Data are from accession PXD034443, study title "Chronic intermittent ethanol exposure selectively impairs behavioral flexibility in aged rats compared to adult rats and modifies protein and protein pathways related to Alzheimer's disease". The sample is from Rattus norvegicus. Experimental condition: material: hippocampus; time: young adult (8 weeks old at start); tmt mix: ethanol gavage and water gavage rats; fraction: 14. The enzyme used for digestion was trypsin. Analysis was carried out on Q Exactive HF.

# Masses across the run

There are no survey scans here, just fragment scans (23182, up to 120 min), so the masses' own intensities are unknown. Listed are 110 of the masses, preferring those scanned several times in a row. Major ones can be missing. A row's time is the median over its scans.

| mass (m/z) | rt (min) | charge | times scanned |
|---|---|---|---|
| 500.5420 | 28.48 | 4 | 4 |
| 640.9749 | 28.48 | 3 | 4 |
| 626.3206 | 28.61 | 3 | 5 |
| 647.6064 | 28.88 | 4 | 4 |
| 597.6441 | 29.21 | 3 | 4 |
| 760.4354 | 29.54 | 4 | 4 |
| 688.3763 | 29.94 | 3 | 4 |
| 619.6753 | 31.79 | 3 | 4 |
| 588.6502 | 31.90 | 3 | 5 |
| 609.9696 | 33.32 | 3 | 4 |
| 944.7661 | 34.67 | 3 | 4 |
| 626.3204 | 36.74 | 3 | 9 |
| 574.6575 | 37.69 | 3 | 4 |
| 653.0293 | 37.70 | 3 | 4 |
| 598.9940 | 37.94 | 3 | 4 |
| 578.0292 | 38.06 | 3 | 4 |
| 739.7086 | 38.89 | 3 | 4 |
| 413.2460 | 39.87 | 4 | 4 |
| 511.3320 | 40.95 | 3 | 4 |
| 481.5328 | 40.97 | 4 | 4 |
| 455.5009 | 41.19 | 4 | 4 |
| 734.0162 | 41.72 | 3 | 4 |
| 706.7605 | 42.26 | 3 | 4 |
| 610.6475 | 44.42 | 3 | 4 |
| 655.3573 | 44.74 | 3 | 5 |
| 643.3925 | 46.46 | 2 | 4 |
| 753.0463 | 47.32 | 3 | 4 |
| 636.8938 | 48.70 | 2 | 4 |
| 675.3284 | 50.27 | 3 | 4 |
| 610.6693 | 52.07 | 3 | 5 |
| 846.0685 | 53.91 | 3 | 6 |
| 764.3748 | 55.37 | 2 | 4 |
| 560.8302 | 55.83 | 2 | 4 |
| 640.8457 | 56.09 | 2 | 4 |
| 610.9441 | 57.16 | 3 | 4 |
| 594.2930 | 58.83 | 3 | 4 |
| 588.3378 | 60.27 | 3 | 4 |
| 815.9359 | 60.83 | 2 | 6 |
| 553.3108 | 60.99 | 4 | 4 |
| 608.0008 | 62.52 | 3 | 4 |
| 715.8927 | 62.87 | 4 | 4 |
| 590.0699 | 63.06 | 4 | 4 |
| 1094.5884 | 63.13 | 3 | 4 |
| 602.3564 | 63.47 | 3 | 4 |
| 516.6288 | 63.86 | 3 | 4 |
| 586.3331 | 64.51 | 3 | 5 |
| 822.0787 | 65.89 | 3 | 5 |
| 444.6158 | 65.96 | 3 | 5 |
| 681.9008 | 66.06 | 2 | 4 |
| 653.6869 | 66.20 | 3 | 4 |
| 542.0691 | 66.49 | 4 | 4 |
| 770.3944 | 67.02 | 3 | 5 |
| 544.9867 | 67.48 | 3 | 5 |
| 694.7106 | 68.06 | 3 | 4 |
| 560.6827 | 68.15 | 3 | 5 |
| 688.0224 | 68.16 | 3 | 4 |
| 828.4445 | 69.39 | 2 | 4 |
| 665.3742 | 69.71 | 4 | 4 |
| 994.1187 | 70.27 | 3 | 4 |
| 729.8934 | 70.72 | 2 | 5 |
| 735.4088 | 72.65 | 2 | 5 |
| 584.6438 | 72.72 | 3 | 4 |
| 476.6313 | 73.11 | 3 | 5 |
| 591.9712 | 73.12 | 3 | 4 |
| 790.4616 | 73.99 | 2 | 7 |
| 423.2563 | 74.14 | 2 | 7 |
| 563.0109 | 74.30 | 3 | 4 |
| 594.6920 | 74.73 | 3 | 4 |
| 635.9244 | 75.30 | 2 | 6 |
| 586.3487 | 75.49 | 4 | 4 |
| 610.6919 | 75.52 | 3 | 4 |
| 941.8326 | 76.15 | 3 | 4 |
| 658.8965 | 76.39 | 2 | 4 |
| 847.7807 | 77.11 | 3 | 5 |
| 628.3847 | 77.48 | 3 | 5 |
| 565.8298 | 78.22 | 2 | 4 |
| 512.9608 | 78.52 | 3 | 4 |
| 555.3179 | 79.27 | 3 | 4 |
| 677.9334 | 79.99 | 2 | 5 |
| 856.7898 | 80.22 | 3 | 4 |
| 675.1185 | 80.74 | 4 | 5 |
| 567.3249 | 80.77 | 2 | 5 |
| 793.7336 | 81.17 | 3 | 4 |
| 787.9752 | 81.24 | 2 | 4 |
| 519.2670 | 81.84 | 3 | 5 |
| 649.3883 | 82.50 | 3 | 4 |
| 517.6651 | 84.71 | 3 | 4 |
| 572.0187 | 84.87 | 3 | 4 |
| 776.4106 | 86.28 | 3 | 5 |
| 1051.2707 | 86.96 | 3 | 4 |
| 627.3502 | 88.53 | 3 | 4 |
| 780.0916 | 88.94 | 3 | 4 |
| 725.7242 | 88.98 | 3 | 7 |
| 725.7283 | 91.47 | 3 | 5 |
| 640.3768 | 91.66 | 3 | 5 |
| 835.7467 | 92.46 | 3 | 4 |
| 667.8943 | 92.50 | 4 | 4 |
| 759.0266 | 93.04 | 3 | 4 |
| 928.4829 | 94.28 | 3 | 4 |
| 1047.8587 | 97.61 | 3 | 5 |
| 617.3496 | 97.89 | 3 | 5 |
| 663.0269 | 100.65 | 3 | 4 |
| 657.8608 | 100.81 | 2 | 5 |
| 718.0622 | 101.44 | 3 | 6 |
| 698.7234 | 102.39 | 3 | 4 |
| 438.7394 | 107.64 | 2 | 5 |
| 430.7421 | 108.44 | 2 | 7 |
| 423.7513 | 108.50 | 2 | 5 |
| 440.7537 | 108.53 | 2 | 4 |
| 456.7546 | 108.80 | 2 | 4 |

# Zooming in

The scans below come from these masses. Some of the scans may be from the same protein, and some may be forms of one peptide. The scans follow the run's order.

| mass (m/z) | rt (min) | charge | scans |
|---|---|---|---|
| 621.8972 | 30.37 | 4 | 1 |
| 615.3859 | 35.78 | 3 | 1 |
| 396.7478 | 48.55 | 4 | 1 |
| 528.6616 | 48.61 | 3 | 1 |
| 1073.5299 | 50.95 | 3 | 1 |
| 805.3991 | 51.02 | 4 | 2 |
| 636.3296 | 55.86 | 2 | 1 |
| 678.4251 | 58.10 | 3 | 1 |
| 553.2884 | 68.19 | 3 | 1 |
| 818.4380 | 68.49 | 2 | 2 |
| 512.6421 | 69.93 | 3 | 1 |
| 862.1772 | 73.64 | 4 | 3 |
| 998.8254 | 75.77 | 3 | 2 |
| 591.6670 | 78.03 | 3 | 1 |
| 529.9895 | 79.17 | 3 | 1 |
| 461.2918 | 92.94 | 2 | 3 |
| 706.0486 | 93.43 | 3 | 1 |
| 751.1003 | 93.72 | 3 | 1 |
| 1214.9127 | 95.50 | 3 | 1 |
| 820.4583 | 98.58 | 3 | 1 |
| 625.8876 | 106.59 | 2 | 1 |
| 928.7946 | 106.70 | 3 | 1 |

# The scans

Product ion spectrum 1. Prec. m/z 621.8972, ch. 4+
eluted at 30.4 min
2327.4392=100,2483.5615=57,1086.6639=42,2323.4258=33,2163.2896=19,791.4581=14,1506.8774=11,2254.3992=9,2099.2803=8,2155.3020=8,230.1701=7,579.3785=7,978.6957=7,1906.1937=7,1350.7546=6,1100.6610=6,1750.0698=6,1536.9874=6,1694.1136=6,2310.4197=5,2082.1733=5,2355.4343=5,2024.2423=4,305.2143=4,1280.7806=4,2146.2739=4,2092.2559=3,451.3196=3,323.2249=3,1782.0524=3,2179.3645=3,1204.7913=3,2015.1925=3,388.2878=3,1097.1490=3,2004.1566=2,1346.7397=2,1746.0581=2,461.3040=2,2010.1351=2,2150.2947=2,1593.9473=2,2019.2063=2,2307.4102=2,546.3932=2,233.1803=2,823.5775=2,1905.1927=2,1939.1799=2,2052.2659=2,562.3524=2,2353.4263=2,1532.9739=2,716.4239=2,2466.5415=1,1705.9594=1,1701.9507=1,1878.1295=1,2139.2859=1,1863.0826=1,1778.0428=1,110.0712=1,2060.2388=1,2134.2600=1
Proposed peptides:
1) IK(+304.21)K(+304.21)PEGK(+304.21)PDQK(+304.21) (probable)
From: Matrin 3 (Matr3, A0ABK0M5H9)
Peaks accounted for: 305.2143 is intact tag; 451.3196 is y1+; 546.3932 is b2+; 562.3524 is y2-NH3+; 579.3785 is y2+; 791.4581 is y4+; 978.6957 is b3+; 1204.7913 is b5+; 1280.7806 is y6+; 1506.8774 is y8+; 1694.1136 is b7+; 1906.1937 is b9+; 1939.1799 is y9+

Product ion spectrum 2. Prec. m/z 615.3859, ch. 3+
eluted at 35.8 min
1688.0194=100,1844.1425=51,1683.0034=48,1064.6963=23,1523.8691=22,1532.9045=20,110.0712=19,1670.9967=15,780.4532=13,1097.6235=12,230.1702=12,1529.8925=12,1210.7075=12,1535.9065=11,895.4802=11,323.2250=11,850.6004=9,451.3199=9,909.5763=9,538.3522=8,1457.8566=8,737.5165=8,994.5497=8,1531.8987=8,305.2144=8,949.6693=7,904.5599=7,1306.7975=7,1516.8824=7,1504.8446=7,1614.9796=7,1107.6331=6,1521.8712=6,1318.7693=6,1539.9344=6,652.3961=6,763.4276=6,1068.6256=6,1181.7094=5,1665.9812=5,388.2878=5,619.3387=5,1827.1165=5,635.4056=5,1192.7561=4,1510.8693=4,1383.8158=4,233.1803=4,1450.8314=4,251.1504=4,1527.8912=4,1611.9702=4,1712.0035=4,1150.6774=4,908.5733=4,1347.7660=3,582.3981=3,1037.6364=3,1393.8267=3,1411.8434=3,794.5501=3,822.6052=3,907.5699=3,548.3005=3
Proposed peptides:
1) (+304.21)-K(+304.21)IVDQNSK(+304.21) (confident)
From: Carboxypeptidase E (Cpe, P15087)
Peaks accounted for: 305.2144 is intact tag; 451.3199 is y1+; 538.3522 is y2+; 652.3961 is y3+; 737.5165 is b1+; 763.4276 is y4-NH3+; 780.4532 is y4+; 822.6052 is a2+; 850.6004 is b2+; 895.4802 is y5+; 949.6693 is b3+; 994.5497 is y6+; 1064.6963 is b4+; 1107.6331 is y7+; 1192.7561 is b5+; 1306.7975 is b6+; 1393.8267 is b7+; 1844.1425 is parent+

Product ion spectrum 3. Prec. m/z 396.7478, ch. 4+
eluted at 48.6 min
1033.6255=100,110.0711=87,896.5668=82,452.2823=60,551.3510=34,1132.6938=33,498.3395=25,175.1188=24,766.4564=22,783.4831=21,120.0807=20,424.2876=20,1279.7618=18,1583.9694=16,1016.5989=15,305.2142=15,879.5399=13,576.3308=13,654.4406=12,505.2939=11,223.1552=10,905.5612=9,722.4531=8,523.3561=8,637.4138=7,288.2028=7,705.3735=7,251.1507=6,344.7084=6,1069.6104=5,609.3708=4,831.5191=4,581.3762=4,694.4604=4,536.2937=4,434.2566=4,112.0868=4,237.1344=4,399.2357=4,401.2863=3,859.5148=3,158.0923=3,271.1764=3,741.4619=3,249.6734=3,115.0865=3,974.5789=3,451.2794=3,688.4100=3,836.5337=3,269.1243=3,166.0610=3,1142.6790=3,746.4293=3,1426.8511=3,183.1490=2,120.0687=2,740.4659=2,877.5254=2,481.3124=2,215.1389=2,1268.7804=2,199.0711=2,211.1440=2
Proposed peptides:
1) (+304.21)-FVHIERPILR (confident)
From: Aspartyl aminopeptidase (Dnpep, A6JW17)
Peaks accounted for: 110.0711 is imm(H); 112.0868 is imm(R-NH3); 120.0807 is imm(F); 158.0923 is y1-NH3+; 175.1188 is y1+; 183.1490 is internal PI-CO; 211.1440 is internal PI; 223.1552 is internal HI-CO; 237.1344 is internal VH; 249.6734 is y4++; 251.1507 is internal HI; 271.1764 is y2-NH3+; 288.2028 is y2+; 305.2142 is intact tag; 344.7084 is b3++; 399.2357 is internal IER; 401.2863 is y3+; 424.2876 is a1+; 452.2823 is b1+; 481.3124 is y4-NH3+; 498.3395 is y4+; 523.3561 is a2+; 536.2937 is internal HIER; 551.3510 is b2+; 637.4138 is y5-NH3+; 654.4406 is y5+; 688.4100 is b3+; 766.4564 is y6-NH3+; 783.4831 is y6+; 879.5399 is y7-NH3+; 896.5668 is y7+; 1016.5989 is y8-NH3+; 1033.6255 is y8+; 1069.6104 is b6-NH3+; 1132.6938 is y9+; 1583.9694 is parent+

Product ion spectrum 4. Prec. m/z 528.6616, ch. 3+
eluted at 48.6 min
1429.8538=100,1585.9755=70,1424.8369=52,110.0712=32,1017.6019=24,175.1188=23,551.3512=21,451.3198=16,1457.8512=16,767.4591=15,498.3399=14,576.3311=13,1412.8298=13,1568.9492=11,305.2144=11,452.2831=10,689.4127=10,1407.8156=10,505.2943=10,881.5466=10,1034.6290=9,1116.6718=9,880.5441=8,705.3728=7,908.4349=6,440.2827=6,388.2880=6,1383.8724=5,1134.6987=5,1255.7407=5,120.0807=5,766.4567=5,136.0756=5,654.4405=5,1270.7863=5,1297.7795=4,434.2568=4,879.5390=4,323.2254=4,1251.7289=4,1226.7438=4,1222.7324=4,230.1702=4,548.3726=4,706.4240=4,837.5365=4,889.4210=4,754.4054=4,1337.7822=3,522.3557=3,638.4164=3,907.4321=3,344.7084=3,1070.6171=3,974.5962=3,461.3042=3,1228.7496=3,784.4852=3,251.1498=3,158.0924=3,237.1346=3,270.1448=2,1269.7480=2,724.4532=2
Same neutral mass as scan 3, in a different charge state and at about the same time. The peaks in common include that scan's b1+, b2+, b3++, y1+, y4+ and y5+.
Proposed peptides:
1) (+304.21)-FVHIERPILR (confident)
From: Aspartyl aminopeptidase (Dnpep, A6JW17)
Peaks accounted for: 110.0712 is imm(H); 120.0807 is imm(F); 158.0924 is y1-NH3+; 175.1188 is y1+; 305.2144 is intact tag; 344.7084 is b3++; 452.2831 is b1+; 498.3399 is y4+; 551.3512 is b2+; 654.4405 is y5+; 766.4567 is y6-NH3+; 879.5390 is y7-NH3+

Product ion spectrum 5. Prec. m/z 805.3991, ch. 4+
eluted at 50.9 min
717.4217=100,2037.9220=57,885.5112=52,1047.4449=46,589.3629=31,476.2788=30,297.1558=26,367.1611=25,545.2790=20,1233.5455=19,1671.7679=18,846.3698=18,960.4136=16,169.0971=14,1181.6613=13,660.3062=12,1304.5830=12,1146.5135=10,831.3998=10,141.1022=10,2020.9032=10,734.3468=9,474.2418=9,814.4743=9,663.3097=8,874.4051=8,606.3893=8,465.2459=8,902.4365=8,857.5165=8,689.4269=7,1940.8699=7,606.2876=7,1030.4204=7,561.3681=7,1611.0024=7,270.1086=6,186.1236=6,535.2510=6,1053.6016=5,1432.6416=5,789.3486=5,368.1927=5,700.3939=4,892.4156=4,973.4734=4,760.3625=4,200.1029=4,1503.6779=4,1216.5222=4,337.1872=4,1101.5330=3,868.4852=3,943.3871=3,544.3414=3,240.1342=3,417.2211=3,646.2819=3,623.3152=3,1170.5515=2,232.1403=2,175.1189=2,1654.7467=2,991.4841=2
Proposed peptides:
1) (+304.21)-GNLQPAPAQPPGDPAAQASVSNGEDAGGGAGR (confident)
From: Ubiquitin domain-containing protein UBFD1 (Ubfd1, A6I8V8)
Peaks accounted for: 141.1022 is internal PA-CO; 169.0971 is internal PA; 175.1189 is y1+; 200.1029 is internal AQ; 232.1403 is y2+; 240.1342 is internal APA; 270.1086 is internal PGD; 297.1558 is internal QPA; 337.1872 is internal PAPA; 367.1611 is internal PPGD; 368.1927 is internal APAQ; 417.2211 is y5+; 465.2459 is internal PAPAQ; 474.2418 is y6+; 476.2788 is b2+; 535.2510 is internal PPGDPA; 545.2790 is y7+; 561.3681 is a3+; 589.3629 is b3+; 660.3062 is y8+; 689.4269 is a4+; 700.3939 is b4-NH3+; 717.4217 is b4+; 789.3486 is y9+; 814.4743 is b5+; 846.3698 is y10+; 857.5165 is a6+; 868.4852 is b6-NH3+; 885.5112 is b6+; 943.3871 is y11-NH3+; 960.4136 is y11+; 1030.4204 is y12-NH3+; 1047.4449 is y12+; 1053.6016 is b8+; 1146.5135 is y13+; 1181.6613 is b9+; 1216.5222 is y14-NH3+; 1233.5455 is y14+; 1304.5830 is y15+; 1432.6416 is y16+; 1503.6779 is y17+; 1654.7467 is y19-NH3+; 1671.7679 is y19+; 1940.8699 is y22+; 2020.9032 is y23-NH3+; 2037.9220 is y23+

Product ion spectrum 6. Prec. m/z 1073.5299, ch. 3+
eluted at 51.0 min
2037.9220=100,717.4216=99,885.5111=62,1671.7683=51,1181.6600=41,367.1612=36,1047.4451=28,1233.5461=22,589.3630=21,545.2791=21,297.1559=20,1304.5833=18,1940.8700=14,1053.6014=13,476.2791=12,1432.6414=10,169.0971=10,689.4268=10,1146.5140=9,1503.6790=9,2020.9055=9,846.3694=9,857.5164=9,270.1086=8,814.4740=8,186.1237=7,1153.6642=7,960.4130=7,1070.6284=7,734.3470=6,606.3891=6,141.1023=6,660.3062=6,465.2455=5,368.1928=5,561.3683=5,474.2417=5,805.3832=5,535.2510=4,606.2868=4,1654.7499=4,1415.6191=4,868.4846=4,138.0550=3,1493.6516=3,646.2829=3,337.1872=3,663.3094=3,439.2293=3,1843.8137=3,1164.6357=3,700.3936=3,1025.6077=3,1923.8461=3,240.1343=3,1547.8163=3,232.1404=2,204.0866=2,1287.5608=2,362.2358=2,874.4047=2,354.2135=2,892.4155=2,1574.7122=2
Same neutral mass as scan 5, in a different charge state and at about the same time. The peaks in common include that scan's y13+, y14+, y15+, y16+, y17+, y19+, y22+ and y23+.
Proposed peptides:
1) (+304.21)-GNLQPAPAQPPGDPAAQASVSNGEDAGGGAGR (confident)
From: Ubiquitin domain-containing protein UBFD1 (Ubfd1, A6I8V8)
Peaks accounted for: 141.1023 is internal PA-CO; 169.0971 is internal PA; 232.1404 is y2+; 240.1343 is internal APA; 270.1086 is internal PGD; 297.1559 is internal QPA; 337.1872 is internal PAPA; 362.2358 is b1+; 367.1612 is internal PPGD; 368.1928 is internal APAQ; 439.2293 is internal PAAQA; 465.2455 is internal PAPAQ; 474.2417 is y6+; 476.2791 is b2+; 535.2510 is internal PPGDPA; 545.2791 is y7+; 561.3683 is a3+; 589.3630 is b3+; 660.3062 is y8+; 689.4268 is a4+; 700.3936 is b4-NH3+; 717.4216 is b4+; 814.4740 is b5+; 846.3694 is y10+; 857.5164 is a6+; 868.4846 is b6-NH3+; 885.5111 is b6+; 960.4130 is y11+; 1025.6077 is a8+; 1047.4451 is y12+; 1053.6014 is b8+; 1146.5140 is y13+; 1153.6642 is a9+; 1164.6357 is b9-NH3+; 1181.6600 is b9+; 1233.5461 is y14+; 1287.5608 is y15-NH3+; 1304.5833 is y15+; 1415.6191 is y16-NH3+; 1432.6414 is y16+; 1503.6790 is y17+; 1547.8163 is b13+; 1574.7122 is y18+; 1654.7499 is y19-NH3+; 1671.7683 is y19+; 1843.8137 is y21+; 1923.8461 is y22-NH3+; 1940.8700 is y22+; 2020.9055 is y23-NH3+; 2037.9220 is y23+

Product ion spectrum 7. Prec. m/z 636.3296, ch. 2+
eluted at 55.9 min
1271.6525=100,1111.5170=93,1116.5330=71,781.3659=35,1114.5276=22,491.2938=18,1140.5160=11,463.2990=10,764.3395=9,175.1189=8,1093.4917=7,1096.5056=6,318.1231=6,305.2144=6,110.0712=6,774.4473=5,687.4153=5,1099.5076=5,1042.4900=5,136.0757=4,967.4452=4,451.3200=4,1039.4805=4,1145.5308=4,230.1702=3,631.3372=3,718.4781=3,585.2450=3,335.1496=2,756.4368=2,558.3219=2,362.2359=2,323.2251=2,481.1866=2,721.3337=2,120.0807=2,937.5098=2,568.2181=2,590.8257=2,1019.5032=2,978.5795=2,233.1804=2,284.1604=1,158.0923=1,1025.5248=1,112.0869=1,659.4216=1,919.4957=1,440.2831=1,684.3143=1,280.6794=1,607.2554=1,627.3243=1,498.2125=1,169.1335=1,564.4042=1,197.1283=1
Proposed peptides:
1) (+304.21)-WPVSYC(+57.02)R (confident)
From: Saccharopine dehydrogenase-like oxidoreductase (Sccpdh, Q6AY30)
Peaks accounted for: 112.0869 is imm(R-NH3); 136.0757 is imm(Y); 158.0923 is y1-NH3+; 175.1189 is y1+; 284.1604 is internal PVS; 305.2144 is intact tag; 318.1231 is y2-NH3+; 335.1496 is y2+; 463.2990 is a1+; 481.1866 is y3-NH3+; 491.2938 is b1+; 498.2125 is y3+; 568.2181 is y4-NH3+; 585.2450 is y4+; 607.2554 is internal PVSYC(+57.02); 627.3243 is parent-H2O++; 659.4216 is a3+; 684.3143 is y5+; 687.4153 is b3+; 756.4368 is b4-H2O+; 764.3395 is y6-NH3+; 774.4473 is b4+; 781.3659 is y6+; 919.4957 is b5-H2O+; 937.5098 is b5+; 1271.6525 is parent+

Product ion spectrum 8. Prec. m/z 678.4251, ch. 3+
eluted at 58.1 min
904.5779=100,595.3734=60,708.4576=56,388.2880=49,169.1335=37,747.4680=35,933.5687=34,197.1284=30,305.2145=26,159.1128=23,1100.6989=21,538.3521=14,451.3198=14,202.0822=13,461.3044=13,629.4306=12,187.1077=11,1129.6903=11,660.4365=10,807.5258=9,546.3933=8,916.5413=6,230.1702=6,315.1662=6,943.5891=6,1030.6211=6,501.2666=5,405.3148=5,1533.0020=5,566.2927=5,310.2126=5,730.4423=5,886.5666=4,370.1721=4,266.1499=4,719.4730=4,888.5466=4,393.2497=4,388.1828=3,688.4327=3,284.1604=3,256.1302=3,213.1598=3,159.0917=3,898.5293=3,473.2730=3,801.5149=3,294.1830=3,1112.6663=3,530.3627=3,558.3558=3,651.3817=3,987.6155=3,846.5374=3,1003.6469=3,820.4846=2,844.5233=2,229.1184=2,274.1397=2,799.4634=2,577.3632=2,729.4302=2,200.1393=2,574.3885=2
Proposed peptides:
1) SVSNLK(+304.21)PVPVIGSK(+304.21) (confident)
From: Saccharopine dehydrogenase-like oxidoreductase (Sccpdh, Q6AY30)
Peaks accounted for: 159.1128 is a2+; 169.1335 is internal PV-CO; 187.1077 is b2+; 197.1284 is internal PV; 202.0822 is internal SN; 213.1598 is internal VI; 256.1302 is b3-H2O+; 274.1397 is b3+; 294.1830 is internal PVP; 305.2145 is intact tag; 310.2126 is internal PVI; 315.1662 is internal SNL; 370.1721 is b4-H2O+; 388.1828 is b4+; 393.2497 is internal PVPV; 451.3198 is y1+; 473.2730 is a5+; 501.2666 is b5+; 530.3627 is internal K(+304.21)P; 538.3521 is y2+; 546.3933 is internal LK(+304.21); 577.3632 is y3-H2O+; 595.3734 is y3+; 629.4306 is internal K(+304.21)PV; 660.4365 is internal NLK(+304.21); 708.4576 is y4+; 747.4680 is internal SNLK(+304.21); 807.5258 is y5+; 886.5666 is y6-H2O+; 904.5779 is y6+; 916.5413 is b6-NH3+; 933.5687 is b6+; 1003.6469 is y7+; 1030.6211 is b7+; 1100.6989 is y8+; 1112.6663 is b8-NH3+; 1129.6903 is b8+; 1533.0020 is y9+

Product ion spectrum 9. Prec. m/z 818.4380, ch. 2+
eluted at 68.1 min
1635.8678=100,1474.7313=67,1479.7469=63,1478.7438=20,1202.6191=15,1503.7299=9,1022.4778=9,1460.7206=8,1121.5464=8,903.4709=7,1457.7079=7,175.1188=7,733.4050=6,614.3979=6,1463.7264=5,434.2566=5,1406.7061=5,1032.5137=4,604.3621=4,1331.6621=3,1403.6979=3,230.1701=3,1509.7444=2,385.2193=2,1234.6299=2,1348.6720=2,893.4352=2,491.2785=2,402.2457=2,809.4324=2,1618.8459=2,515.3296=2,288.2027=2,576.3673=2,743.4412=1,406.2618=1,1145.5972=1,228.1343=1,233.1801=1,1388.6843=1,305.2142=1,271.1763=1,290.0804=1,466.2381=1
Proposed peptides:
1) (+304.21)-EGIEC(+57.02)EVINLR (confident)
From: Pyruvate dehydrogenase E1 component subunit beta, mitochondrial (Pdhb, P49432)
Peaks accounted for: 175.1188 is y1+; 271.1763 is y2-NH3+; 288.2027 is y2+; 305.2142 is intact tag; 385.2193 is y3-NH3+; 402.2457 is y3+; 406.2618 is a1+; 434.2566 is b1+; 491.2785 is b2+; 515.3296 is y4+; 576.3673 is a3+; 604.3621 is b3+; 614.3979 is y5+; 733.4050 is b4+; 743.4412 is y6+; 809.4324 is parent-H2O++; 893.4352 is b5+; 903.4709 is y7+; 1022.4778 is b6+; 1032.5137 is y8+; 1121.5464 is b7+; 1145.5972 is y9+; 1202.6191 is y10+; 1234.6299 is b8+; 1348.6720 is b9+; 1635.8678 is parent+

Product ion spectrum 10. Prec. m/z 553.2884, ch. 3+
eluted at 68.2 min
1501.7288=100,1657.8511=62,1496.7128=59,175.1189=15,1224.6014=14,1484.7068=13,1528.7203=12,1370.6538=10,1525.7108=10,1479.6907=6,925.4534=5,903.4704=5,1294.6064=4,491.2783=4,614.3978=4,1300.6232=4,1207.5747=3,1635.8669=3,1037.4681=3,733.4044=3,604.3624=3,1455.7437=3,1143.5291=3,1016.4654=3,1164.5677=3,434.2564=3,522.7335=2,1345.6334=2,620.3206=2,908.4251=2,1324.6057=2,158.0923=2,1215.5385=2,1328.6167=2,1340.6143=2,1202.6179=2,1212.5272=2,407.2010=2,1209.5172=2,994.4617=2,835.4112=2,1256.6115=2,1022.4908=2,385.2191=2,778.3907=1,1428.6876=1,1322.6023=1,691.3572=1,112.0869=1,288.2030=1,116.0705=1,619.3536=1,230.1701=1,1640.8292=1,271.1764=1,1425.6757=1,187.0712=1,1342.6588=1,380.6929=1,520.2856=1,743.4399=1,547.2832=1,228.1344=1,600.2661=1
Against scan 9, the neutral mass is about 21.98 Da heavier. Recurring here: that scan's b1+, b2+, b3+, y1+, y2+, y5+, y6+ and y7+. Moved by the same mass: that scan's b7+ to 1143.5291, b8+ to 1256.6115, b9+ to 1370.6538, y10+ to 1224.6014.
Proposed peptides:
1) (+304.21)-EGIEC(+57.02)EVINLR with a sodium ion in place of a proton (+21.982 Da); the site is not settled (probable)
From: Pyruvate dehydrogenase E1 component subunit beta, mitochondrial (Pdhb, P49432)
Peaks accounted for: 112.0869 is imm(R-NH3); 158.0923 is y1-NH3+; 175.1189 is y1+; 271.1764 is y2-NH3+; 288.2030 is y2+; 385.2191 is y3-NH3+; 434.2564 is b1+; 491.2783 is b2+; 547.2832 is parent-H2O+++; 604.3624 is b3+; 614.3978 is y5+; 743.4399 is y6+; 903.4704 is y7+; 1037.4681 is y8-NH3+; 1143.5291 is b7+; 1207.5747 is y10-NH3+; 1224.6014 is y10+; 1256.6115 is b8+; 1342.6588 is a9+; 1370.6538 is b9+; 1657.8511 is parent+

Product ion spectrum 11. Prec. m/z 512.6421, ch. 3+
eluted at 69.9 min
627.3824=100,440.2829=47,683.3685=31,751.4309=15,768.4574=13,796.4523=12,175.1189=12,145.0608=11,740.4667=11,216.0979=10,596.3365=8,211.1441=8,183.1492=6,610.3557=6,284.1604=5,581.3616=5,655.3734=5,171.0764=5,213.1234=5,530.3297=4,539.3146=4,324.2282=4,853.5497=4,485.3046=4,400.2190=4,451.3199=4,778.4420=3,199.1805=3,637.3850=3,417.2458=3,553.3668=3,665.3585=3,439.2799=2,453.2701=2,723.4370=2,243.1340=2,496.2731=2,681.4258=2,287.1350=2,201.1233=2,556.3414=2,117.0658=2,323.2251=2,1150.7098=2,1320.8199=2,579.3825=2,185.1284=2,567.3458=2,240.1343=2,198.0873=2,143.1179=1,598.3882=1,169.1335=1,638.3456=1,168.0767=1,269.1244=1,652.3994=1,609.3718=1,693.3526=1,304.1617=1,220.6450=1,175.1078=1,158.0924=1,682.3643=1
Proposed peptides:
1) (+304.21)-SGAYLIPLLER (confident)
From: Probable ATP-dependent RNA helicase DDX6 (Ddx6, D3ZD73)
Peaks accounted for: 158.0924 is y1-NH3+; 175.1189 is y1+; 183.1492 is internal IP-CO; 211.1441 is internal IP; 243.1340 is internal LE; 287.1350 is y2-NH3+; 304.1617 is y2+; 324.2282 is internal LIP; 400.2190 is y3-NH3+; 417.2458 is y3+; 453.2701 is internal PLLE; 530.3297 is y4+; 609.3718 is y5-H2O+; 610.3557 is y5-NH3+; 627.3824 is y5+; 655.3734 is a4+; 665.3585 is b4-H2O+; 683.3685 is b4+; 723.4370 is y6-NH3+; 740.4667 is y6+; 768.4574 is parent++; 778.4420 is b5-H2O+; 796.4523 is b5+; 853.5497 is y7+

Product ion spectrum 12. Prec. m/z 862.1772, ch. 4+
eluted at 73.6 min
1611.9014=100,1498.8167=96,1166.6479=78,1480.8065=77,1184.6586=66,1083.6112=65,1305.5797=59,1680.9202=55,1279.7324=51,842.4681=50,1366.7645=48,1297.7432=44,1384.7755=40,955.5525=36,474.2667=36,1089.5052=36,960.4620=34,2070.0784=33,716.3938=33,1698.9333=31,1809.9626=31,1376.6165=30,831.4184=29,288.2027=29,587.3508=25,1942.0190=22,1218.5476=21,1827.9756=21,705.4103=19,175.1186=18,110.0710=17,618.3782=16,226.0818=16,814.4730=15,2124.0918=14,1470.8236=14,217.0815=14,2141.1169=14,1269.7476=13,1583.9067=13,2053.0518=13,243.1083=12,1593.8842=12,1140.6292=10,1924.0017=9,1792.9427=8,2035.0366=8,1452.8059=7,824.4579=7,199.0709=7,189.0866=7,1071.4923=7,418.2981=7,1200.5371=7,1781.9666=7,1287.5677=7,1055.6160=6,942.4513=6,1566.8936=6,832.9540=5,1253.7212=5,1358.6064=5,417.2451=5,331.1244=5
Proposed peptides:
1) (+304.21)-IAESHLQTISNLSENQASEEEDELGELR (confident)
From: Protein phosphatase 1 regulatory subunit 1B (Ppp1r1b, Q6J4I0)
Peaks accounted for: 110.0710 is imm(H); 175.1186 is y1+; 189.0866 is internal ES-CO; 199.0709 is internal ES-H2O; 217.0815 is internal ES; 243.1083 is internal NQ; 288.2027 is y2+; 331.1244 is internal SEN; 417.2451 is y3+; 418.2981 is b1+; 474.2667 is y4+; 587.3508 is y5+; 618.3782 is b3+; 705.4103 is b4+; 716.3938 is y6+; 814.4730 is a5+; 824.4579 is b5-H2O+; 831.4184 is y7+; 842.4681 is b5+; 942.4513 is y8-H2O+; 955.5525 is b6+; 960.4620 is y8+; 1055.6160 is a7+; 1071.4923 is y9-H2O+; 1083.6112 is b7+; 1089.5052 is y9+; 1166.6479 is b8-H2O+; 1184.6586 is b8+; 1200.5371 is y10-H2O+; 1218.5476 is y10+; 1269.7476 is a9+; 1279.7324 is b9-H2O+; 1287.5677 is y11-H2O+; 1297.7432 is b9+; 1305.5797 is y11+; 1358.6064 is y12-H2O+; 1366.7645 is b10-H2O+; 1376.6165 is y12+; 1384.7755 is b10+; 1470.8236 is a11+; 1480.8065 is b11-H2O+; 1498.8167 is b11+; 1583.9067 is a12+; 1593.8842 is b12-H2O+; 1611.9014 is b12+; 1680.9202 is b13-H2O+; 1698.9333 is b13+; 1809.9626 is b14-H2O+; 1827.9756 is b14+; 1924.0017 is b15-H2O+; 1942.0190 is b15+; 2053.0518 is b16-NH3+; 2070.0784 is b16+; 2124.0918 is b17-NH3+; 2141.1169 is b17+

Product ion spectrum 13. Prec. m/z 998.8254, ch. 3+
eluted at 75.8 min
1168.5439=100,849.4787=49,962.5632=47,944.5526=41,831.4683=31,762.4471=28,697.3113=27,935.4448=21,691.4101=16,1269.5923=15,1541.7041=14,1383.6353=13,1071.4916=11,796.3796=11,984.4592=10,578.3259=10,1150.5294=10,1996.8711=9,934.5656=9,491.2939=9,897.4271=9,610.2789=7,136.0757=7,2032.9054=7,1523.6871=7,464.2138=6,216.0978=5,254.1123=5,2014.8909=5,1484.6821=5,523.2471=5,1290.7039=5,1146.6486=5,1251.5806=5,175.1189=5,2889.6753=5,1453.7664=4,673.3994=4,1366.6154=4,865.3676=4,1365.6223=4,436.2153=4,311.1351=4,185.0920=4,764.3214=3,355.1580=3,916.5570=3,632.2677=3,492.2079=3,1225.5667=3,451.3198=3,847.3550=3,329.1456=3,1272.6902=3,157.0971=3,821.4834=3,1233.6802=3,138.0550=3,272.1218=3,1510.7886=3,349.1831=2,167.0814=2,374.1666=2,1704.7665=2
Proposed peptides:
1) (+304.21)-WSLASLPSSGYGTNTPSSTVSSSSSSR (confident)
From: non-specific serine/threonine protein kinase (Mast3, A0A8I6A5R8)
Peaks accounted for: 136.0757 is imm(Y); 157.0971 is internal PS-CO; 167.0814 is internal PS-H2O; 175.1189 is y1+; 185.0920 is internal PS; 216.0978 is internal TN; 254.1123 is internal PSS-H2O; 272.1218 is internal PSS; 329.1456 is internal PSSG; 349.1831 is y3+; 374.1666 is internal GTNT; 436.2153 is y4+; 491.2939 is b1+; 492.2079 is internal PSSGY; 523.2471 is y5+; 578.3259 is b2+; 610.2789 is y6+; 673.3994 is b3-H2O+; 691.4101 is b3+; 697.3113 is y7+; 762.4471 is b4+; 796.3796 is y8+; 821.4834 is a5+; 831.4683 is b5-H2O+; 849.4787 is b5+; 897.4271 is y9+; 934.5656 is a6+; 944.5526 is b6-H2O+; 962.5632 is b6+; 984.4592 is y10+; 1071.4916 is y11+; 1146.6486 is b8+; 1150.5294 is y12-H2O+; 1168.5439 is y12+; 1233.6802 is b9+; 1251.5806 is y13-H2O+; 1269.5923 is y13+; 1272.6902 is b10-H2O+; 1290.7039 is b10+; 1365.6223 is y14-H2O+; 1366.6154 is y14-NH3+; 1383.6353 is y14+; 1453.7664 is b11+; 1484.6821 is y15+; 1510.7886 is b12+; 1523.6871 is y16-H2O+; 1541.7041 is y16+; 1704.7665 is y17+; 2014.8909 is y21-H2O+; 2032.9054 is y21+

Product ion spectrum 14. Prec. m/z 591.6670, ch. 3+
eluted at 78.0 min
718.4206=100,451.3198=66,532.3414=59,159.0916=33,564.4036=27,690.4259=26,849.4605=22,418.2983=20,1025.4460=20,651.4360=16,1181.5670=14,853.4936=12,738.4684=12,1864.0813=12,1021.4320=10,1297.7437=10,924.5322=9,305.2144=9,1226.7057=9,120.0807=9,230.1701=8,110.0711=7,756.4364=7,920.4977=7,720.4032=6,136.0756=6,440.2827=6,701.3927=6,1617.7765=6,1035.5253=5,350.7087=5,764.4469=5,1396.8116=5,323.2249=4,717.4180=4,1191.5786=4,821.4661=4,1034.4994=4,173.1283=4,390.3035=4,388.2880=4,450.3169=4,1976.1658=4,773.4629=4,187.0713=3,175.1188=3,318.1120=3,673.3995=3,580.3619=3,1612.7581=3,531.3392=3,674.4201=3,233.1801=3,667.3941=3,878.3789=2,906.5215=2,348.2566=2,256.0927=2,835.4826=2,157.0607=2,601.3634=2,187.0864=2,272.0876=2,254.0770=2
Proposed peptides:
1) (+304.21)-INWMADSSLK(+304.21) (confident)
From: Malonyl-CoA decarboxylase, mitochondrial (Mlycd, Q920F5)
Peaks accounted for: 159.0916 is imm(W); 187.0713 is internal AD; 305.2144 is intact tag; 318.1120 is internal MAD; 390.3035 is a1+; 418.2983 is b1+; 451.3198 is y1+; 532.3414 is b2+; 564.4036 is y2+; 651.4360 is y3+; 690.4259 is a3+; 701.3927 is b3-NH3+; 718.4206 is b3+; 738.4684 is y4+; 821.4661 is a4+; 835.4826 is y5-H2O+; 849.4605 is b4+; 853.4936 is y5+; 906.5215 is y6-H2O+; 920.4977 is b5+; 924.5322 is y6+; 1035.5253 is b6+; 1191.5786 is b8-H2O+

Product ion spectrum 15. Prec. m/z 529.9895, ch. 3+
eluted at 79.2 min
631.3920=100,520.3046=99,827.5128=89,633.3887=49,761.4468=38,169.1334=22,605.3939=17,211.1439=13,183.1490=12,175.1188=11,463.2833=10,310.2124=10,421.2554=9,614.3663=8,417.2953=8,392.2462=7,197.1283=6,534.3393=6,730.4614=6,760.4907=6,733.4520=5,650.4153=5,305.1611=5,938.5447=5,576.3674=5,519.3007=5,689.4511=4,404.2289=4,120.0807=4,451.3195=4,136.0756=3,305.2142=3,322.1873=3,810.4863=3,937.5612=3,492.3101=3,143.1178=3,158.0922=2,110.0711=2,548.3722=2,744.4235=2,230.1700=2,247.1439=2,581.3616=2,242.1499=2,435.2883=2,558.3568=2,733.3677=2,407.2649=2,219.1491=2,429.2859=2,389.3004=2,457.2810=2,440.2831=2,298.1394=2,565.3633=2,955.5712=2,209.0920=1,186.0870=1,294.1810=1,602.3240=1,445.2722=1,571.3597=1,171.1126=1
Proposed peptides:
1) (+304.21)-SAGLQPVPIVFR (confident)
From: Pyruvate dehydrogenase E1 component subunit beta, mitochondrial (Pdhb, P49432)
Peaks accounted for: 120.0807 is imm(F); 143.1178 is internal GL-CO; 158.0922 is y1-NH3+; 169.1334 is internal PV-CO; 171.1126 is internal GL; 175.1188 is y1+; 183.1490 is internal PI-CO; 197.1283 is internal PV; 211.1439 is internal PI; 219.1491 is internal VF-CO; 242.1499 is internal LQ; 247.1439 is internal VF; 294.1810 is internal PVP; 305.1611 is y2-NH3+; 305.2142 is intact tag; 310.2124 is internal VPI; 322.1873 is y2+; 392.2462 is b1+; 404.2289 is y3-NH3+; 407.2649 is internal PVPI; 421.2554 is y3+; 435.2883 is a2+; 445.2722 is b2-H2O+; 457.2810 is internal PIVF; 463.2833 is b2+; 492.3101 is a3+; 520.3046 is b3+; 534.3393 is y4+; 605.3939 is a4+; 614.3663 is y5-NH3+; 631.3920 is y5+; 633.3887 is b4+; 730.4614 is y6+; 733.4520 is a5+; 744.4235 is b5-NH3+; 761.4468 is b5+; 810.4863 is y7-NH3+; 827.5128 is y7+; 938.5447 is y8-NH3+; 955.5712 is y8+

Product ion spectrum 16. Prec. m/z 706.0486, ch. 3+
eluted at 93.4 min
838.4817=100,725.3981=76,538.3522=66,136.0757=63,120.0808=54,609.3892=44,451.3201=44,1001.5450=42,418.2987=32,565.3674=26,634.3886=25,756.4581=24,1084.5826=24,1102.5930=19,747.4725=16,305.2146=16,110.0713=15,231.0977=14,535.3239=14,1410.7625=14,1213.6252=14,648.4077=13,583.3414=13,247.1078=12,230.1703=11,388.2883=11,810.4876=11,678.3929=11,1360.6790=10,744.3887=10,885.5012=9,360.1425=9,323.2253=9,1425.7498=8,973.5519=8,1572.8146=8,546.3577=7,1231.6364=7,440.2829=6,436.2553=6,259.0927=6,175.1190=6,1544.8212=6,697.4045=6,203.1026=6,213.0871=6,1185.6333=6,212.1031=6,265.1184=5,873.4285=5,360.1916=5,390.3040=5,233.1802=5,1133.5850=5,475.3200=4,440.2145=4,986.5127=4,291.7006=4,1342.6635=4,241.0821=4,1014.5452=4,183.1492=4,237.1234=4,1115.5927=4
Proposed peptides:
1) (+304.21)-LFC(+57.02)LYTEEFASK(+304.21) (confident)
From: Putative pre-mRNA-splicing factor ATP-dependent RNA helicase DHX32 (Dhx32, A6HX39)
Peaks accounted for: 120.0808 is imm(F); 136.0757 is imm(Y); 203.1026 is internal TE-CO; 213.0871 is internal TE-H2O; 231.0977 is internal TE; 237.1234 is internal YT-CO; 241.0821 is internal EE-H2O; 247.1078 is internal YT-H2O; 259.0927 is internal EE; 265.1184 is internal YT; 305.2146 is intact tag; 360.1425 is internal TEE; 390.3040 is a1+; 418.2987 is b1+; 451.3201 is y1+; 538.3522 is y2+; 565.3674 is b2+; 609.3892 is y3+; 697.4045 is a3+; 725.3981 is b3+; 756.4581 is y4+; 810.4876 is a4+; 838.4817 is b4+; 885.5012 is y5+; 973.5519 is a5+; 1001.5450 is b5+; 1014.5452 is y6+; 1084.5826 is b6-H2O+; 1102.5930 is b6+; 1115.5927 is y7+; 1213.6252 is b7-H2O+; 1231.6364 is b7+; 1342.6635 is b8-H2O+; 1360.6790 is b8+

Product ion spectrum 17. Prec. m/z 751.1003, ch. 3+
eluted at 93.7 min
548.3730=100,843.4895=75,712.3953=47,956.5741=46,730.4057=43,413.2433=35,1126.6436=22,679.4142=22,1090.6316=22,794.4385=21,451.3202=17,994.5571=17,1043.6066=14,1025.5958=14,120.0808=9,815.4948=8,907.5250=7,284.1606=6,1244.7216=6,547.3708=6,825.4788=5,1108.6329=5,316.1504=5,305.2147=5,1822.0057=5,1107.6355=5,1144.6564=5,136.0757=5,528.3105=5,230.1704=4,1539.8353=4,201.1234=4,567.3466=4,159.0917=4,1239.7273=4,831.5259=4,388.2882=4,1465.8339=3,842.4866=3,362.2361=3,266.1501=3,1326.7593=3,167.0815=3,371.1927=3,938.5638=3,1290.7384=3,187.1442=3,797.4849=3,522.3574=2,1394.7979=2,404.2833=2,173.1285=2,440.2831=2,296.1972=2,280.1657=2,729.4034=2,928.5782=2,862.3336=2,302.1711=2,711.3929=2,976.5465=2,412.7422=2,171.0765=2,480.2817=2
Proposed peptides:
1) (+304.21)-GPSPSLLSTISLDMPK(+304.21) (confident)
From: non-specific serine/threonine protein kinase (Mast3, A0A8I6A5R8)
Peaks accounted for: 173.1285 is internal SL-CO; 201.1234 is internal SL; 284.1606 is internal LST-H2O; 302.1711 is internal LST; 305.2147 is intact tag; 316.1504 is internal SLD; 362.2361 is b1+; 451.3202 is y1+; 528.3105 is b3-H2O+; 548.3730 is y2+; 679.4142 is y3+; 712.3953 is b5-H2O+; 730.4057 is b5+; 794.4385 is y4+; 815.4948 is a6+; 825.4788 is b6-H2O+; 843.4895 is b6+; 907.5250 is y5+; 928.5782 is a7+; 938.5638 is b7-H2O+; 956.5741 is b7+; 976.5465 is y6-H2O+; 994.5571 is y6+; 1025.5958 is b8-H2O+; 1043.6066 is b8+; 1107.6355 is y7+; 1108.6329 is y7+ isotope; 1126.6436 is b9-H2O+; 1144.6564 is b9+; 1239.7273 is b10-H2O+; 1326.7593 is b11-H2O+

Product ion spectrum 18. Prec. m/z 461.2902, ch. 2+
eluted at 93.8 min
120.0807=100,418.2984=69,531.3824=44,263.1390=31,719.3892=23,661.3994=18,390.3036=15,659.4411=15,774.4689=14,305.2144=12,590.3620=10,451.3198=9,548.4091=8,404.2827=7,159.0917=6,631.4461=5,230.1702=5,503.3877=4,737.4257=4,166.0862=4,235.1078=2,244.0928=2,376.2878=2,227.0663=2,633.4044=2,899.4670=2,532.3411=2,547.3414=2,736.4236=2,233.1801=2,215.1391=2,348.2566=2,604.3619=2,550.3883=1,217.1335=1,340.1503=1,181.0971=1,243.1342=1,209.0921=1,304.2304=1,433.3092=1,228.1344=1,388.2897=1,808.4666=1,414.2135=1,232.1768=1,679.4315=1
Proposed peptides: no reliable match

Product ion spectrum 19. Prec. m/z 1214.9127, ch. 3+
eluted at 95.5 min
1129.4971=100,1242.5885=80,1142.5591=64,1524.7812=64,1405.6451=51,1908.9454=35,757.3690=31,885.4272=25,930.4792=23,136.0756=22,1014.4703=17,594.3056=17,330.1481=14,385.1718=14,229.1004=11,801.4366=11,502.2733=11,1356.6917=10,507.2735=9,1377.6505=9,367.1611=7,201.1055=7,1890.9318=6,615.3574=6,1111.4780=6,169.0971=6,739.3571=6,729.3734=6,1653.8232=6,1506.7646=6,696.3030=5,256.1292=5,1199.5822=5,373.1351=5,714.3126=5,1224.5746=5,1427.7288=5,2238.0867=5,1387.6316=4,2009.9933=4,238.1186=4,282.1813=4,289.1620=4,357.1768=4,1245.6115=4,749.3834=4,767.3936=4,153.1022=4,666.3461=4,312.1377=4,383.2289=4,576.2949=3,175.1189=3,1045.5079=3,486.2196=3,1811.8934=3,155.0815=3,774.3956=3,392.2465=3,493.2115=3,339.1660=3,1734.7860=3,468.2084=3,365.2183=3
Proposed peptides:
1) (+304.21)-SDSYQEDIYPMTPGTEPALTPDEWLGGVNR (confident)
From: Coronin (Coro2b, F1LMV9)
Peaks accounted for: 136.0756 is imm(Y); 155.0815 is internal PG; 169.0971 is internal PA; 175.1189 is y1+; 201.1055 is internal PM-CO; 229.1004 is internal PM; 238.1186 is internal TPG-H2O; 256.1292 is internal TPG; 282.1813 is internal PAL; 289.1620 is y2+; 312.1377 is internal PMT-H2O; 330.1481 is internal PMT; 357.1768 is internal TPGT; 373.1351 is internal QED; 383.2289 is internal PALT; 385.1718 is internal PGTE; 392.2465 is b1+; 486.2196 is internal QEDI; 493.2115 is internal YPMT; 502.2733 is y5+; 507.2735 is b2+; 576.2949 is b3-H2O+; 594.3056 is b3+; 615.3574 is y6+; 729.3734 is a4+; 739.3571 is b4-H2O+; 757.3690 is b4+; 801.4366 is y7+; 885.4272 is b5+; 930.4792 is y8+; 1014.4703 is b6+; 1045.5079 is y9+; 1111.4780 is b7-H2O+; 1129.4971 is b7+; 1142.5591 is y10+; 1224.5746 is b8-H2O+; 1242.5885 is b8+; 1356.6917 is y12+; 1377.6505 is a9+; 1387.6316 is b9-H2O+; 1405.6451 is b9+; 1427.7288 is y13+; 1506.7646 is y14-H2O+; 1524.7812 is y14+; 1653.8232 is y15+; 1734.7860 is b12+; 1811.8934 is y17+; 1890.9318 is y18-H2O+; 1908.9454 is y18+; 2009.9933 is y19+; 2238.0867 is y21+

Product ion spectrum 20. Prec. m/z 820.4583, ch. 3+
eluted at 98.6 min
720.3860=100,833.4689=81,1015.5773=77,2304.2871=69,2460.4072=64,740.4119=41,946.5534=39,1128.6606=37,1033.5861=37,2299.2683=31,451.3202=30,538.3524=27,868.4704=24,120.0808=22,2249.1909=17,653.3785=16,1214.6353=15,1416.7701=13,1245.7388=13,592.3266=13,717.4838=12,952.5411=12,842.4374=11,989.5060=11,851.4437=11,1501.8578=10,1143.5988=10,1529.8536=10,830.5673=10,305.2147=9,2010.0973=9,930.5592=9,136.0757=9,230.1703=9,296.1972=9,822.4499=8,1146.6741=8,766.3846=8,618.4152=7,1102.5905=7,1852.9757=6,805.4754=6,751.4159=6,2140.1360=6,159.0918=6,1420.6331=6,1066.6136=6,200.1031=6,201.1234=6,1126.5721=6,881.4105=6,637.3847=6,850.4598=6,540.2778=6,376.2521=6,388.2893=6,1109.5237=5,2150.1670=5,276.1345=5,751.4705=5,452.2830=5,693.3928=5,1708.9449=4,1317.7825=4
Proposed peptides:
1) (+304.21)-ASEQILSLVAQFQSN(+0.98)SK(+304.21) (confident)
From: Malonyl-CoA decarboxylase, mitochondrial (Mlycd, Q920F5)
Peaks accounted for: 120.0808 is imm(F); 200.1031 is internal AQ; 201.1234 is internal LS; 276.1345 is internal QF; 305.2147 is intact tag; 376.2521 is b1+; 451.3202 is y1+; 538.3524 is y2+; 592.3266 is b3+; 653.3785 is y3+; 720.3860 is b4+; 740.4119 is y4+; 805.4754 is a5+; 833.4689 is b5+; 850.4598 is y5-H2O+; 851.4437 is y5-NH3+; 868.4704 is y5+; 946.5534 is b6+; 1015.5773 is b7-H2O+; 1033.5861 is b7+; 1126.5721 is y7-NH3+; 1128.6606 is b8-H2O+; 1143.5988 is y7+; 1146.6741 is b8+; 1214.6353 is y8+; 1245.7388 is b9+

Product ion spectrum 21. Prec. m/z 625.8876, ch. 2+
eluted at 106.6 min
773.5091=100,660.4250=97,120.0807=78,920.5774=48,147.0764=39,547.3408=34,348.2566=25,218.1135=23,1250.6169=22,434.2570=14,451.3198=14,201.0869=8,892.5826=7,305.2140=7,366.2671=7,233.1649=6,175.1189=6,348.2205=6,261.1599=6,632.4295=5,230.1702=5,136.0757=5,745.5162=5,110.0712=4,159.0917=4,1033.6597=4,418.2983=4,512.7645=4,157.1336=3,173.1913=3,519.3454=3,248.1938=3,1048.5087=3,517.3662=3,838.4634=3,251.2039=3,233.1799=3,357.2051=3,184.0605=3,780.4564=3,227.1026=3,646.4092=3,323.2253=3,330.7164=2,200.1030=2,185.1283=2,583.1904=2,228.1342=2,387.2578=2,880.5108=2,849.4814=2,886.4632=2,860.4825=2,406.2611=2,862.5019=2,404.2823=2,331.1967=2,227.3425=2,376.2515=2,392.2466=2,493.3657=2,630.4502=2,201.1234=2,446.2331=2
Proposed peptides:
1) (+304.21)-ELLIFLAQ (confident)
From: Carboxypeptidase E (Cpe, P15087)
Peaks accounted for: 120.0807 is imm(F); 147.0764 is y1+; 157.1336 is internal LA-CO; 185.1283 is internal LA; 200.1030 is y2-H2O+; 201.0869 is y2-NH3+; 218.1135 is y2+; 233.1649 is internal IF-CO; 261.1599 is internal IF; 305.2140 is intact tag; 331.1967 is y3+; 406.2611 is a1+; 434.2570 is b1+; 519.3454 is a2+; 547.3408 is b2+; 632.4295 is a3+; 660.4250 is b3+; 745.5162 is a4+; 773.5091 is b4+; 892.5826 is a5+; 920.5774 is b5+; 1033.6597 is b6+

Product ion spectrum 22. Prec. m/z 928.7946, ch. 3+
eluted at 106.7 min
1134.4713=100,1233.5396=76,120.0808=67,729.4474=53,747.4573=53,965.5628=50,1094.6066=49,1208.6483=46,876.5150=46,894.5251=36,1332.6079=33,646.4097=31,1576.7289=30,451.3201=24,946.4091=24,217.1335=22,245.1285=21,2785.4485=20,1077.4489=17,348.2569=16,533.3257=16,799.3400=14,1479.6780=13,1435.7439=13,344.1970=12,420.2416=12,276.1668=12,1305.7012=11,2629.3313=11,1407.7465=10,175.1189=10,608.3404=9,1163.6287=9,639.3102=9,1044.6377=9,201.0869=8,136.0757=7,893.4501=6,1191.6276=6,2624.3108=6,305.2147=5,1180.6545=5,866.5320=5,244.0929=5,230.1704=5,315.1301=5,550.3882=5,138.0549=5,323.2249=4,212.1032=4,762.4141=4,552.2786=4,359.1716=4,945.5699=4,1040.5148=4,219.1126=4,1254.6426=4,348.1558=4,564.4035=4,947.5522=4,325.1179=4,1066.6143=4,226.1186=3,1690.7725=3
Proposed peptides:
1) (+304.21)-DILTFAENPFVVGMFC(+57.02)SFETR (confident)
From: non-specific serine/threonine protein kinase (Mast3, A0A8I6A5R8)
Peaks accounted for: 120.0808 is imm(F); 175.1189 is y1+; 201.0869 is internal AE; 212.1032 is internal NP; 217.1335 is internal PF-CO; 219.1126 is internal FA; 244.0929 is internal EN; 245.1285 is internal PF; 276.1668 is y2+; 305.2147 is intact tag; 315.1301 is internal AEN; 344.1970 is internal PFV; 348.1558 is internal FAE; 359.1716 is internal NPF; 420.2416 is b1+; 533.3257 is b2+; 552.2786 is y4+; 639.3102 is y5+; 646.4097 is b3+; 729.4474 is b4-H2O+; 747.4573 is b4+; 799.3400 is y6+; 866.5320 is a5+; 876.5150 is b5-H2O+; 894.5251 is b5+; 946.4091 is y7+; 947.5522 is b6-H2O+; 965.5628 is b6+; 1066.6143 is a7+; 1077.4489 is y8+; 1094.6066 is b7+; 1134.4713 is y9+; 1180.6545 is a8+; 1191.6276 is b8-NH3+; 1208.6483 is b8+; 1233.5396 is y10+; 1305.7012 is b9+; 1332.6079 is y11+; 1435.7439 is b10-NH3+; 1479.6780 is y12+; 1576.7289 is y13+; 1690.7725 is y14+

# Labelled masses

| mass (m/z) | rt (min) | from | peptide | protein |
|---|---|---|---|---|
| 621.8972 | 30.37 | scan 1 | IK(+304.21)K(+304.21)PEGK(+304.21)PDQK(+304.21) | Matr3 |
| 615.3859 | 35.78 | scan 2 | (+304.21)-K(+304.21)IVDQNSK(+304.21) | Cpe |
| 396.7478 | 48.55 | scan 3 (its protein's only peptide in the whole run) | (+304.21)-FVHIERPILR | Dnpep (rests on one peptide) |
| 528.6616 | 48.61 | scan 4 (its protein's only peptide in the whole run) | (+304.21)-FVHIERPILR | Dnpep (rests on one peptide) |
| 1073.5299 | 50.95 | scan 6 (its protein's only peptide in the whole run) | (+304.21)-GNLQPAPAQPPGDPAAQASVSNGEDAGGGAGR | Ubfd1 (rests on one peptide) |
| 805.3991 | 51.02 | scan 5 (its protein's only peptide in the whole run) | (+304.21)-GNLQPAPAQPPGDPAAQASVSNGEDAGGGAGR | Ubfd1 (rests on one peptide) |
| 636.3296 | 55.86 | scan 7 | (+304.21)-WPVSYC(+57.02)R | Sccpdh |
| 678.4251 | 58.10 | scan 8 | SVSNLK(+304.21)PVPVIGSK(+304.21) | Sccpdh |
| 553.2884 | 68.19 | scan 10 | (+304.21)-EGIEC(+57.02)EVINLR and a sodium ion in place of a proton (+21.982 Da), position not fixed by the fragments | Pdhb |
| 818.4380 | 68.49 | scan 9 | (+304.21)-EGIEC(+57.02)EVINLR | Pdhb |
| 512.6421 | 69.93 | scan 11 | (+304.21)-SGAYLIPLLER | Ddx6 |
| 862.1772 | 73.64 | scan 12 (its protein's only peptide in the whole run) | (+304.21)-IAESHLQTISNLSENQASEEEDELGELR | Ppp1r1b (rests on one peptide) |
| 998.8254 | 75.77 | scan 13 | (+304.21)-WSLASLPSSGYGTNTPSSTVSSSSSSR | Mast3 |
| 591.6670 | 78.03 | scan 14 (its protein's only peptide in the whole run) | (+304.21)-INWMADSSLK(+304.21) | Mlycd (rests on one peptide) |
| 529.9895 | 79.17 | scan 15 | (+304.21)-SAGLQPVPIVFR | Pdhb |
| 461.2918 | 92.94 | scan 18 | unassigned | - |
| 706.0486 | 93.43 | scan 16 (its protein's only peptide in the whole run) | (+304.21)-LFC(+57.02)LYTEEFASK(+304.21) | Dhx32 (rests on one peptide) |
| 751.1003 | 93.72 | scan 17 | (+304.21)-GPSPSLLSTISLDMPK(+304.21) | Mast3 |
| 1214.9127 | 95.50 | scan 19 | (+304.21)-SDSYQEDIYPMTPGTEPALTPDEWLGGVNR | Coro2b |
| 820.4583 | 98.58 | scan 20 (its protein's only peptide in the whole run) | (+304.21)-ASEQILSLVAQFQSN(+0.98)SK(+304.21) | Mlycd (rests on one peptide) |
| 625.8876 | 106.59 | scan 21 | (+304.21)-ELLIFLAQ | Cpe |
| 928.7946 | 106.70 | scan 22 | (+304.21)-DILTFAENPFVVGMFC(+57.02)SFETR | Mast3 |

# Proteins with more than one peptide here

- Scans 2 and 21: 2 peptides of Carboxypeptidase E (Cpe, P15087). These scans cover residues 122-129 and 217-224 of its 476 residues.
- Scans 7 and 8: 2 peptides of Saccharopine dehydrogenase-like oxidoreductase (Sccpdh, Q6AY30). These scans cover residues 215-228 and 233-239 of its 429 residues.
- Scans 9, 10 and 15: 2 peptides of Pyruvate dehydrogenase E1 component subunit beta, mitochondrial (Pdhb, P49432). These scans cover residues 134-145 and 259-269 of its 359 residues.
- Scans 13, 17 and 22: 3 peptides of non-specific serine/threonine protein kinase (Mast3, A0A8I6A5R8). These scans cover residues 115-141, 448-468 and 803-818 of its 1330 residues.
- Scans 14 and 20: 2 peptides of Malonyl-CoA decarboxylase, mitochondrial (Mlycd, Q920F5). These scans cover residues 432-441 and 475-491 of its 492 residues.